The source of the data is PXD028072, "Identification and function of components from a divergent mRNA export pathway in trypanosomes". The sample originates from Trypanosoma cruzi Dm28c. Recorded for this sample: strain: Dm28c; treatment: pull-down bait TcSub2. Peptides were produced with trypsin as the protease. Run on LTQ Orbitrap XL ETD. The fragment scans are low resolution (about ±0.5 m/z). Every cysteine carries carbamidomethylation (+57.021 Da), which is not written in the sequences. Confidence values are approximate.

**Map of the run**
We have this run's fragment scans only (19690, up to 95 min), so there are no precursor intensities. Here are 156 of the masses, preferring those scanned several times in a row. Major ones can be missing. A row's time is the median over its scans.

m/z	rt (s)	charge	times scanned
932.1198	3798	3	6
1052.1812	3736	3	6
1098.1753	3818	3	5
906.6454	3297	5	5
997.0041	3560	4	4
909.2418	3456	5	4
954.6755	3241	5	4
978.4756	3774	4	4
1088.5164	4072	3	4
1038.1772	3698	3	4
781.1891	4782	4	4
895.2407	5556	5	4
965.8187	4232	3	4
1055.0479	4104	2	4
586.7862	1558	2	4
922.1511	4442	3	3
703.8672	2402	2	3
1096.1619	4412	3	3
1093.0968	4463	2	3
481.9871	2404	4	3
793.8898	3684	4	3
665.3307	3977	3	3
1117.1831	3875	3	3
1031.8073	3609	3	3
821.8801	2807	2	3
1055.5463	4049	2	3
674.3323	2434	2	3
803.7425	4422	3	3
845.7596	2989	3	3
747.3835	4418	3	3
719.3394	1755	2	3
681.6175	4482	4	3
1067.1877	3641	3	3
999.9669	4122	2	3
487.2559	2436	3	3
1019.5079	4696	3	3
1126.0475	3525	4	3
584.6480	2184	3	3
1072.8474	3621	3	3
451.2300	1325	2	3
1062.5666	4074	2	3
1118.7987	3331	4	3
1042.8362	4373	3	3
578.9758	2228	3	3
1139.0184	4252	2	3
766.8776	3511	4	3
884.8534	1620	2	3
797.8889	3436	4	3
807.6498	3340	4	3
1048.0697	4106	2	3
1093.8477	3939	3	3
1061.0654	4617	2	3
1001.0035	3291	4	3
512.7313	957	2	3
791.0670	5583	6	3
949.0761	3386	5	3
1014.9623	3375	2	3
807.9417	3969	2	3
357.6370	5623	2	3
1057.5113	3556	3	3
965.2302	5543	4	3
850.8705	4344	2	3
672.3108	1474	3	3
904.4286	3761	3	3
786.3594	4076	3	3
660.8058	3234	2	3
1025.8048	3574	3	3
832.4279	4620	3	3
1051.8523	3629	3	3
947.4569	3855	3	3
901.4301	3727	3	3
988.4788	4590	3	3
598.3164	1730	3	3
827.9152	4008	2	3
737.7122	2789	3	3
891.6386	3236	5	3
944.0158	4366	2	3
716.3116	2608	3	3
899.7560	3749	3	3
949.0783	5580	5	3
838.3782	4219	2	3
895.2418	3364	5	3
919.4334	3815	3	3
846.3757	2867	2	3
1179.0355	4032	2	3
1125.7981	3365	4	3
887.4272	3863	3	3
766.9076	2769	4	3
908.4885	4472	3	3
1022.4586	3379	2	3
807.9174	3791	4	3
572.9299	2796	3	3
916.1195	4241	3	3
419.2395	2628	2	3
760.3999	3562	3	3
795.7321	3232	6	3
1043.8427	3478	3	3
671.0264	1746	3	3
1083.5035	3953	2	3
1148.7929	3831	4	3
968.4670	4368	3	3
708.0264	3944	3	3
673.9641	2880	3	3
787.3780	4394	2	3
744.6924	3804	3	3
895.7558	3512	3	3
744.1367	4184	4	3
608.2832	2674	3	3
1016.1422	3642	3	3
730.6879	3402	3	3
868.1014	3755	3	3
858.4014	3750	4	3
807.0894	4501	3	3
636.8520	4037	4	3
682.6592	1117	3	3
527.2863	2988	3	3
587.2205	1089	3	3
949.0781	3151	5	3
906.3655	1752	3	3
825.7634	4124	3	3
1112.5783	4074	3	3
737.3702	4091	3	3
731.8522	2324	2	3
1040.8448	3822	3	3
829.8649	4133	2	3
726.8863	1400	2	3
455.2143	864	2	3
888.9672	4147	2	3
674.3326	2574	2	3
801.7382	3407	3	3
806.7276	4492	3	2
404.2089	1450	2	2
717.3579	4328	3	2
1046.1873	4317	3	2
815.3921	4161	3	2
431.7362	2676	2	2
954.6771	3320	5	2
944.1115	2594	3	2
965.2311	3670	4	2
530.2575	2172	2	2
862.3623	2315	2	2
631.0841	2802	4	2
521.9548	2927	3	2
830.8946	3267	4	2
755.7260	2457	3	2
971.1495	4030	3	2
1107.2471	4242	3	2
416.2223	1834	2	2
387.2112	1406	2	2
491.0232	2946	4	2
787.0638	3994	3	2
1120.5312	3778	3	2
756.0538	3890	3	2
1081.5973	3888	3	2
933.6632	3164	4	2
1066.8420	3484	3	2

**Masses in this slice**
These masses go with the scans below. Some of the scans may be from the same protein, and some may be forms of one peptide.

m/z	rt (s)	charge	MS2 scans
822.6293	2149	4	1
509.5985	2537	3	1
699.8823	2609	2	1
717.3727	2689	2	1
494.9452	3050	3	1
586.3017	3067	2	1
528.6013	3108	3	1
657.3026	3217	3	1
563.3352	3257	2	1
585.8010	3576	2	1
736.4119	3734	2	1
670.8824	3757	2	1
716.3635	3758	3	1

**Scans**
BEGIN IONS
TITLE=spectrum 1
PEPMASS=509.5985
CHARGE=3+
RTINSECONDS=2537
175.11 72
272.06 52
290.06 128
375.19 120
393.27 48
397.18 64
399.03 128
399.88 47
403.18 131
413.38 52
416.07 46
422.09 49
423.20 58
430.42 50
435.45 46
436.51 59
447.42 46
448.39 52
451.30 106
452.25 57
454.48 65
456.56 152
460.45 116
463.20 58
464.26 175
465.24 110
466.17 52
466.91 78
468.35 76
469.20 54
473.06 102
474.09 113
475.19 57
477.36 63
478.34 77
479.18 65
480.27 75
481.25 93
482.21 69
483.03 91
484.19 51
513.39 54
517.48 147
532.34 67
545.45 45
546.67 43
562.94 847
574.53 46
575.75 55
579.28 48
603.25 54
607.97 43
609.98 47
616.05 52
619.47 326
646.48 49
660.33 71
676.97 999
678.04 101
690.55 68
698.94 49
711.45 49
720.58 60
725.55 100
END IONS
Top hit: SSDIVLDHGDIVTR - 0.99
Peak labels: 375.19 -> y3 | 603.25 -> y5 | 660.33 -> y6 | 399.03 -> y7 2+ | 456.56 -> y8 2+ | 562.94 -> y10 2+ | 619.47 -> y11 2+ | 290.06 -> b3 | 403.18 -> b4 | 272.06 -> b3-H2O | 676.97 -> y12 2+ or b13 2+

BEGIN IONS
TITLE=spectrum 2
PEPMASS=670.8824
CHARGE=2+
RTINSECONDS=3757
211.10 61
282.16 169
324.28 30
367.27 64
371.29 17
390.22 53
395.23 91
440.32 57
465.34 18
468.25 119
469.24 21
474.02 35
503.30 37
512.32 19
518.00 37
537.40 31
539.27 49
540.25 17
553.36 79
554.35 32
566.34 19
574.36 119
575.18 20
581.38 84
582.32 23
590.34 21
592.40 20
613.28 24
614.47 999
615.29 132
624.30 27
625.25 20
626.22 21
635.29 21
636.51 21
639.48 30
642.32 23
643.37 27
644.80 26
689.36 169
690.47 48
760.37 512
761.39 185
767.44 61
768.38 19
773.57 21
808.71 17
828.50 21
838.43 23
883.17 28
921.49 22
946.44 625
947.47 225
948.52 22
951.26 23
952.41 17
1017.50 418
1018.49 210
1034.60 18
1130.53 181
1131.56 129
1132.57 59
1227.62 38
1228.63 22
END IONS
Top hit: IPLAWADALTAAK - 0.99
Peak labels: 390.22 -> y4 | 503.30 -> y5 | 574.36 -> y6 | 689.36 -> y7 | 760.37 -> y8 | 946.44 -> y9 | 1017.50 -> y10 | 1130.53 -> y11 | 1227.62 -> y12 | 614.47 -> y12 2+ | 211.10 -> b2 | 324.28 -> b3 | 395.23 -> b4 | 581.38 -> b5 | 767.44 -> b7 | 838.43 -> b8 | 1034.60 -> b10-H2O | 367.27 -> a4 | 553.36 -> a5 | 575.18 -> y6 M+1 | 582.32 -> b5 M+1 | 690.47 -> y7 M+1 | 761.39 -> y8 M+1 | 768.38 -> b7 M+1 | 947.47 -> y9 M+1 | 1018.49 -> y10 M+1 | 1131.56 -> y11 M+1 | 1228.63 -> y12 M+1

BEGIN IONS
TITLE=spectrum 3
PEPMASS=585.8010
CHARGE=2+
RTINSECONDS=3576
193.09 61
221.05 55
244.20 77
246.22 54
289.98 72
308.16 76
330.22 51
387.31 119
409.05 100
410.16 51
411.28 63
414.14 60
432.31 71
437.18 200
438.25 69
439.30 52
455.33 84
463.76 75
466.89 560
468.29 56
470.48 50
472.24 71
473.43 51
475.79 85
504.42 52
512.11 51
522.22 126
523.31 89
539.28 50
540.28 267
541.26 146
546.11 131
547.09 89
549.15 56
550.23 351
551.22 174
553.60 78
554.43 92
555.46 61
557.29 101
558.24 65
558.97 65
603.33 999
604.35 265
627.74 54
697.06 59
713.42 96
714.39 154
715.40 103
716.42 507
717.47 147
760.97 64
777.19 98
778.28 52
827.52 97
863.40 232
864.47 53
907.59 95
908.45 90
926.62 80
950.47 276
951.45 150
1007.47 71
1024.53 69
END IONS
Top hit: GYSFLGNWVK - 0.99
Peak labels: 246.22 -> y2 | 603.33 -> y5 | 716.42 -> y6 | 863.40 -> y7 | 950.47 -> y8 | 475.79 -> y8 2+ | 557.29 -> y9 2+ | 221.05 -> b2 | 308.16 -> b3 | 1024.53 -> b9 | 414.14 -> y3-H2O | 466.89 -> y8-H2O 2+ | 437.18 -> b4-H2O | 550.23 -> b5-H2O | 1007.47 -> b9-NH3 | 193.09 -> a2 | 540.28 -> a5 | 438.25 -> b4-H2O M+1 | 604.35 -> y5 M+1 | 717.47 -> y6 M+1 | 864.47 -> y7 M+1 | 951.45 -> y8 M+1

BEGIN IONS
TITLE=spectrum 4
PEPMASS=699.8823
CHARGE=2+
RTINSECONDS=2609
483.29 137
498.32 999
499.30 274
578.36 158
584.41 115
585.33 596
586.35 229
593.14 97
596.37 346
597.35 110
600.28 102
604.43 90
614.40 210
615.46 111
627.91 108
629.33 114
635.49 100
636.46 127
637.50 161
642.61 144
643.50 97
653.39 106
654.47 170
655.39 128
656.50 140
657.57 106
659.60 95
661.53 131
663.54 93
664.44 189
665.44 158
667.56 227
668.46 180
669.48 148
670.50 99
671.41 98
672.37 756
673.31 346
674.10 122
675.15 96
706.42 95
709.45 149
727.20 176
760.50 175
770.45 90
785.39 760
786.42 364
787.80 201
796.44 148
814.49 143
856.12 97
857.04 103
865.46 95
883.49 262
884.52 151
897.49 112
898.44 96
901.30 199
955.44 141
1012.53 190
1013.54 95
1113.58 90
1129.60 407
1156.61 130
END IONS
Top hit: ITATGGILSSPPER - 0.99
Peak labels: 498.32 -> y4 | 585.33 -> y5 | 672.37 -> y6 | 785.39 -> y7 | 955.44 -> y9 | 1012.53 -> y10 | 1113.58 -> y11 | 614.40 -> b7 | 814.49 -> b9 | 483.29 -> b6-H2O | 596.37 -> b7-H2O | 709.45 -> b8-H2O | 796.44 -> b9-H2O | 883.49 -> b10-H2O | 499.30 -> y4 M+1 | 586.35 -> y5 M+1 | 597.35 -> b7-H2O M+1 | 615.46 -> b7 M+1 | 673.31 -> y6 M+1 | 786.42 -> y7 M+1 | 884.52 -> b10-H2O M+1 | 1013.54 -> y10 M+1

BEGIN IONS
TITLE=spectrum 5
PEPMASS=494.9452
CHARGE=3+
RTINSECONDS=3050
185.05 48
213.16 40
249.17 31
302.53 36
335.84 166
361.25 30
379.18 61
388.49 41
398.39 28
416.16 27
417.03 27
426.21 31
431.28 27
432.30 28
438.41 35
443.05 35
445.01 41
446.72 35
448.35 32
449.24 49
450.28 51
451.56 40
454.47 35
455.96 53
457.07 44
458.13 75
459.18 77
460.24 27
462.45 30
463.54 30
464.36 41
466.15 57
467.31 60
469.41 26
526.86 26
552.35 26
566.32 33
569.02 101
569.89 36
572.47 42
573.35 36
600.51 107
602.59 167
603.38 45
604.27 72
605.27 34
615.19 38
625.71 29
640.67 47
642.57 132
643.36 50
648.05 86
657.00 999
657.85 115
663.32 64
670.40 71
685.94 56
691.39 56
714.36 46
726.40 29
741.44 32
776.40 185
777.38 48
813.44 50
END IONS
Top hit: AVIFHGTSPVLWR - 0.99
Peak labels: 361.25 -> y2 | 670.40 -> y5 | 335.84 -> y5 2+ | 600.51 -> y10 2+ | 657.00 -> y11 2+ | 431.28 -> b4 | 726.40 -> b7 | 813.44 -> b8 | 648.05 -> y11-H2O 2+

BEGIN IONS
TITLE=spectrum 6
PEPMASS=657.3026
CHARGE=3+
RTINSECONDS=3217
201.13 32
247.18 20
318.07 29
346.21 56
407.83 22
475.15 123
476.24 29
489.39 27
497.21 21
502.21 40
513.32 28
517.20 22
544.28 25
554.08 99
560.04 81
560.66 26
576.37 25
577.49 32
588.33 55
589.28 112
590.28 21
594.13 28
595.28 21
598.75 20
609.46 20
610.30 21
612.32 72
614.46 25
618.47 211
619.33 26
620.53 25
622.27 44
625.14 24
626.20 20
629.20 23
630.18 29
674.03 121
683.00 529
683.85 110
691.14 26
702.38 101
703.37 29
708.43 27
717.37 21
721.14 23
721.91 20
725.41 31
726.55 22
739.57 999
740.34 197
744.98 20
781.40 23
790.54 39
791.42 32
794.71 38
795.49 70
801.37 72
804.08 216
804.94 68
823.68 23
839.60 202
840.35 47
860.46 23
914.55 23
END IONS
Top hit: EYAELEEEYGFLNHAR - 0.99
Peak labels: 610.30 -> y5 | 618.47 -> y10 2+ | 683.00 -> y11 2+ | 739.57 -> y12 2+ | 804.08 -> y13 2+ | 839.60 -> y14 2+ | 560.04 -> y14 3+ | 674.03 -> y11-H2O 2+ | 475.15 -> b4-H2O | 589.28 -> b5-NH3 | 554.08 -> y9 2+ or y14-H2O 3+ | 476.24 -> b4-H2O M+1 | 590.28 -> b5-NH3 M+1

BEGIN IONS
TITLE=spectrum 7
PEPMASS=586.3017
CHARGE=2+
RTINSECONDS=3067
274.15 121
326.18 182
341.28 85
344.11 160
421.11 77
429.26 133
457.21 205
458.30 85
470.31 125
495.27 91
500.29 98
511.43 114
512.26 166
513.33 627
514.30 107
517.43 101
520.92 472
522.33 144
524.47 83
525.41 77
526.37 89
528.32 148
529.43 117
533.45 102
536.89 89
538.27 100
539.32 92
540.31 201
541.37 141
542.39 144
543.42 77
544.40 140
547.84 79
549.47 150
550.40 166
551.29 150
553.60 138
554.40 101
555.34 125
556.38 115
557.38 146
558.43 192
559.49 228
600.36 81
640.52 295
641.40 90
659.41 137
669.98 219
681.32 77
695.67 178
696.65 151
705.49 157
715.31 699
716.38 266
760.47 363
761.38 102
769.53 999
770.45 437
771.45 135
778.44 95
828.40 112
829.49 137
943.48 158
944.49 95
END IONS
Top hit: MPDLMAPAVAR - 0.85
Peak labels: 513.33 -> y5 | 715.31 -> y7 | 828.40 -> y8 | 943.48 -> y9 | 520.92 -> y10 2+ | 344.11 -> b3 | 457.21 -> b4 | 326.18 -> b3-H2O | 429.26 -> a4 | 458.30 -> b4 M+1 | 514.30 -> y5 M+1 | 716.38 -> y7 M+1 | 944.49 -> y9 M+1

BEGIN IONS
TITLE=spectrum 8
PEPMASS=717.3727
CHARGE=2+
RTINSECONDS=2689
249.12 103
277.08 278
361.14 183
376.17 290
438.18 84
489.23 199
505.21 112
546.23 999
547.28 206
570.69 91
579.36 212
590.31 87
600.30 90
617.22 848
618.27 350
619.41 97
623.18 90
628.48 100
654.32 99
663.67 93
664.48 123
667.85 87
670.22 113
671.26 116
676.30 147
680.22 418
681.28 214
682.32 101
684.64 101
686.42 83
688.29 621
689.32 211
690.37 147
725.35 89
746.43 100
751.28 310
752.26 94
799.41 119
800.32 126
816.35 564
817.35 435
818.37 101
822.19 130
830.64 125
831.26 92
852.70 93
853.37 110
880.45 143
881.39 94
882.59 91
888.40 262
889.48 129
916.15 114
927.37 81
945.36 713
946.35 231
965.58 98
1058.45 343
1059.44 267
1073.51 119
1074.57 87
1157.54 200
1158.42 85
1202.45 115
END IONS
Top hit: YLVLEQAAGQEGR - 0.99
Peak labels: 361.14 -> y3 | 546.23 -> y5 | 617.22 -> y6 | 688.29 -> y7 | 816.35 -> y8 | 945.36 -> y9 | 1058.45 -> y10 | 1157.54 -> y11 | 579.36 -> y11 2+ | 277.08 -> b2 | 376.17 -> b3 | 746.43 -> b6 | 888.40 -> b8 | 1073.51 -> b10 | 1202.45 -> b11 | 670.22 -> y7-H2O | 671.26 -> y7-NH3 | 600.30 -> b5-H2O | 799.41 -> b7-H2O | 800.32 -> b7-NH3 | 249.12 -> a2 | 590.31 -> a5 | 489.23 -> b4 or y4 | 927.37 -> y9-H2O or b9-H2O | 547.28 -> y5 M+1 | 689.32 -> y7 M+1 | 889.48 -> b8 M+1 | 946.35 -> y9 M+1 | 1059.44 -> y10 M+1 | 1074.57 -> b10 M+1 | 1158.42 -> y11 M+1

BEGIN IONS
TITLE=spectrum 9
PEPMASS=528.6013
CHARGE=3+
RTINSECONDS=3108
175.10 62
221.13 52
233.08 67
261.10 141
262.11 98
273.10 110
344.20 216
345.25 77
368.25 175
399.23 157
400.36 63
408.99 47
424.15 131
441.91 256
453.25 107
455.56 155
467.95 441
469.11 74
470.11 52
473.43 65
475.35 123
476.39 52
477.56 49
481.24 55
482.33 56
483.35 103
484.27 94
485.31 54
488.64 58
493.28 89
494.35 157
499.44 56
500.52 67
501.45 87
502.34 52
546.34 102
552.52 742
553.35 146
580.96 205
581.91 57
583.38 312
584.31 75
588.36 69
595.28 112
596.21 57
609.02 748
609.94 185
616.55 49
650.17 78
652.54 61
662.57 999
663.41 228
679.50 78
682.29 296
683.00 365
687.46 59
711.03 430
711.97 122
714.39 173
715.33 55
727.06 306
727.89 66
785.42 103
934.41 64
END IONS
Top hit: MEYLLPEIGEHPR - 0.99
Peak labels: 175.10 -> y1 | 595.28 -> y5 | 934.41 -> y8 | 467.95 -> y8 2+ | 580.96 -> y10 2+ | 662.57 -> y11 2+ | 441.91 -> y11 3+ | 727.06 -> y12 2+ | 261.10 -> b2 | 424.15 -> b3 | 588.36 -> b10 2+ | 233.08 -> a2 | 596.21 -> y5 M+1

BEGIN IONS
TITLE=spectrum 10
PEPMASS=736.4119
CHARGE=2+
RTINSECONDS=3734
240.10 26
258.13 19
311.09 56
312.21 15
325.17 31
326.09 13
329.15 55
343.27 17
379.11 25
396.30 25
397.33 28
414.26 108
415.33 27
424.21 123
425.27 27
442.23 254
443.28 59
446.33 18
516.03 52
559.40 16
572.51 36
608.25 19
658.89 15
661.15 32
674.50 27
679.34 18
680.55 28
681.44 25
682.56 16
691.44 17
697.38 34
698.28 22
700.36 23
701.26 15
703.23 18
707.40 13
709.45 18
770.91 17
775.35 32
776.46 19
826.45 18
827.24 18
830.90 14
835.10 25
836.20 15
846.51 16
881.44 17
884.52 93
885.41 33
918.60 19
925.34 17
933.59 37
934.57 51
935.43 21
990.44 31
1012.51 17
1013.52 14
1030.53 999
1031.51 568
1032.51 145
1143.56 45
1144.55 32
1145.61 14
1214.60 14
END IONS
Top hit: GVTALPSATDLWLK - 0.99
Peak labels: 674.50 -> y5 | 775.35 -> y6 | 933.59 -> y8 | 1030.53 -> y9 | 1143.56 -> y10 | 572.51 -> y10 2+ | 329.15 -> b4 | 442.23 -> b5 | 697.38 -> b8 | 240.10 -> b3-H2O | 311.09 -> b4-H2O | 424.21 -> b5-H2O | 414.26 -> a5 | 425.27 -> b5-H2O M+1 | 443.28 -> b5 M+1 | 776.46 -> y6 M+1 | 1031.51 -> y9 M+1 | 1144.55 -> y10 M+1

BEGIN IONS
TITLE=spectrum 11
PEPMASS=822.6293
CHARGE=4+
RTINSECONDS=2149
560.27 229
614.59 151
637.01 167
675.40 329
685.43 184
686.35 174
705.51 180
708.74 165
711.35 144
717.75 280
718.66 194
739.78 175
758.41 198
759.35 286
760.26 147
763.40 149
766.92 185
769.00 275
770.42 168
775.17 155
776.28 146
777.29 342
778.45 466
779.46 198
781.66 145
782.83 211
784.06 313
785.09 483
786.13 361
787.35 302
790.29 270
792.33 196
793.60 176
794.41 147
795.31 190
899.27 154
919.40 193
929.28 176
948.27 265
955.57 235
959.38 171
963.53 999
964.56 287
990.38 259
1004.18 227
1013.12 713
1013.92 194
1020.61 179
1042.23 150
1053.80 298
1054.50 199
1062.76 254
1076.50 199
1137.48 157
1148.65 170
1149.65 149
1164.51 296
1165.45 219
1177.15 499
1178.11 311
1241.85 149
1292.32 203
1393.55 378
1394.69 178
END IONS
Top hit: KTTATTTTEGGDVVNEDHGVHFAEDDNPTTK - 0.99
Peak labels: 560.27 -> y5 | 675.40 -> y6 | 790.29 -> y7 | 919.40 -> y8 | 990.38 -> y9 | 1137.48 -> y10 | 963.53 -> y17 2+ | 1013.12 -> y18 2+ | 1062.76 -> y19 2+ | 1148.65 -> y21 2+ | 1177.15 -> y22 2+ | 785.09 -> y22 3+ | 1241.85 -> y23 2+ | 1292.32 -> y24 2+ | 1393.55 -> y26 2+ | 1164.51 -> b12 | 1076.50 -> b21 2+ | 778.45 -> a8 | 929.28 -> b18 2+ or y26 3+ | 1165.45 -> b12 M+1

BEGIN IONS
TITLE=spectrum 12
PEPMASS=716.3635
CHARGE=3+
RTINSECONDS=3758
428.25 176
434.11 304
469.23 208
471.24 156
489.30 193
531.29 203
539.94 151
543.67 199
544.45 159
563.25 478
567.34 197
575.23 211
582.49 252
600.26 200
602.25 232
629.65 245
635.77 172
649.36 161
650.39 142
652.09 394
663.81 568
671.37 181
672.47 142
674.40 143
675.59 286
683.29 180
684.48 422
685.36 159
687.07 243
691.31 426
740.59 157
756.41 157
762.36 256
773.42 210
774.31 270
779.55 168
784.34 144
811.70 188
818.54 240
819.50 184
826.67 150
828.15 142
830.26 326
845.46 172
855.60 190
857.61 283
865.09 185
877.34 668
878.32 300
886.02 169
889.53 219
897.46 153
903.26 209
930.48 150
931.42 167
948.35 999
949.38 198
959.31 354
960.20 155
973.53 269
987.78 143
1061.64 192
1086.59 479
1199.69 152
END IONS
Top hit: ASTTQLTAAQLIADAQEMQR - 0.99
Peak labels: 434.11 -> y3 | 563.25 -> y4 | 691.31 -> y5 | 762.36 -> y6 | 877.34 -> y7 | 948.35 -> y8 | 531.29 -> y9 2+ | 652.09 -> y11 2+ | 773.42 -> y14 2+ | 830.26 -> y15 2+ | 489.30 -> b5 | 602.25 -> b6 | 774.31 -> b8 | 845.46 -> b9 | 973.53 -> b10 | 1086.59 -> b11 | 1199.69 -> b12 | 600.26 -> b12 2+ | 635.77 -> b13 2+ | 857.61 -> b17 2+ | 931.42 -> y8-NH3 | 471.24 -> b5-H2O | 684.48 -> b14-H2O 2+ | 878.32 -> y7 M+1 | 949.38 -> y8 M+1

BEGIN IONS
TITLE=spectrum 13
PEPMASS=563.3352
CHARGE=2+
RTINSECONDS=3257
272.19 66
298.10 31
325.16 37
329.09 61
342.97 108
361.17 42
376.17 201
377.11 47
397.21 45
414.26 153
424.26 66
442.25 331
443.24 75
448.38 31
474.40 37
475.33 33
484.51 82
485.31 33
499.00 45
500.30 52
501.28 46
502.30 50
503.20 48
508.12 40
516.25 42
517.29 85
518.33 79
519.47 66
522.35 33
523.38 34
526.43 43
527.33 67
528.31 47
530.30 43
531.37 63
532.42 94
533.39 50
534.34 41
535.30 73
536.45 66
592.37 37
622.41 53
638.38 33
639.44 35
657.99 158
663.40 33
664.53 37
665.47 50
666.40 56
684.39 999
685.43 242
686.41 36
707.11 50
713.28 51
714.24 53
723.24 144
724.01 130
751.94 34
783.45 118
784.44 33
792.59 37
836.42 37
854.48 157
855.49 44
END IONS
Top hit: TGIAVPIIGER - 0.99
Peak labels: 361.17 -> y3 | 474.40 -> y4 | 684.39 -> y6 | 342.97 -> y6 2+ | 783.45 -> y7 | 854.48 -> y8 | 484.51 -> y9 2+ | 272.19 -> b3 | 442.25 -> b5 | 666.40 -> y6-H2O | 325.16 -> b4-H2O | 424.26 -> b5-H2O | 414.26 -> a5 | 443.24 -> b5 M+1 | 685.43 -> y6 M+1 | 784.44 -> y7 M+1 | 855.49 -> y8 M+1

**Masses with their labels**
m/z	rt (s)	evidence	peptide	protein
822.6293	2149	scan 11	KTTATTTTEGGDVVNEDHGVHFAEDDNPTTK	FHA domain-containing protein (V5D6I4)
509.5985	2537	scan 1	SSDIVLDHGDIVTR	FHA domain-containing protein (V5D6I4)
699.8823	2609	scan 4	ITATGGILSSPPER	Pre-mRNA-splicing factor Syf1-like N-terminal HAT-repeats domain-containing protein (V5B545)
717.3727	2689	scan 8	YLVLEQAAGQEGR	Pre-mRNA-splicing factor Syf1-like N-terminal HAT-repeats domain-containing protein (V5B545)
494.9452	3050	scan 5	AVIFHGTSPVLWR	Pre-mRNA-splicing factor Syf1-like N-terminal HAT-repeats domain-containing protein (V5B545)
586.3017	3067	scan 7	MPDLMAPAVAR	Pre-mRNA-splicing factor Syf1-like N-terminal HAT-repeats domain-containing protein (V5B545)
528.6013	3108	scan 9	MEYLLPEIGEHPR	FHA domain-containing protein (V5D6I4)
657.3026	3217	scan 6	EYAELEEEYGFLNHAR	Pre-mRNA-splicing factor Syf1-like N-terminal HAT-repeats domain-containing protein (V5B545)
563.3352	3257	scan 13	TGIAVPIIGER	FHA domain-containing protein (V5D6I4)
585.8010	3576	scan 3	GYSFLGNWVK	Pre-mRNA-splicing factor Syf1-like N-terminal HAT-repeats domain-containing protein (V5B545)
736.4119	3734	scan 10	GVTALPSATDLWLK	Pre-mRNA-splicing factor Syf1-like N-terminal HAT-repeats domain-containing protein (V5B545)
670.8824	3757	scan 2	IPLAWADALTAAK	Pre-mRNA-splicing factor Syf1-like N-terminal HAT-repeats domain-containing protein (V5B545)
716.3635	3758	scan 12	ASTTQLTAAQLIADAQEMQR	Pre-mRNA-splicing factor Syf1-like N-terminal HAT-repeats domain-containing protein (V5B545)

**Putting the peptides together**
- Scans 1, 9, 11 and 13: 4 peptides of FHA domain-containing protein (TCDM_09201, V5D6I4). These scans cover residues 33-46, 391-421, 466-476 and 654-666 of its 975 residues.
- Scans 2, 3, 4, 5, 6, 7, 8, 10 and 12: 9 peptides of Pre-mRNA-splicing factor Syf1-like N-terminal HAT-repeats domain-containing protein (TCDM_02917, V5B545). These scans cover residues 29-48, 85-94, 115-143, 149-175, 268-280 and 630-654 of its 768 residues.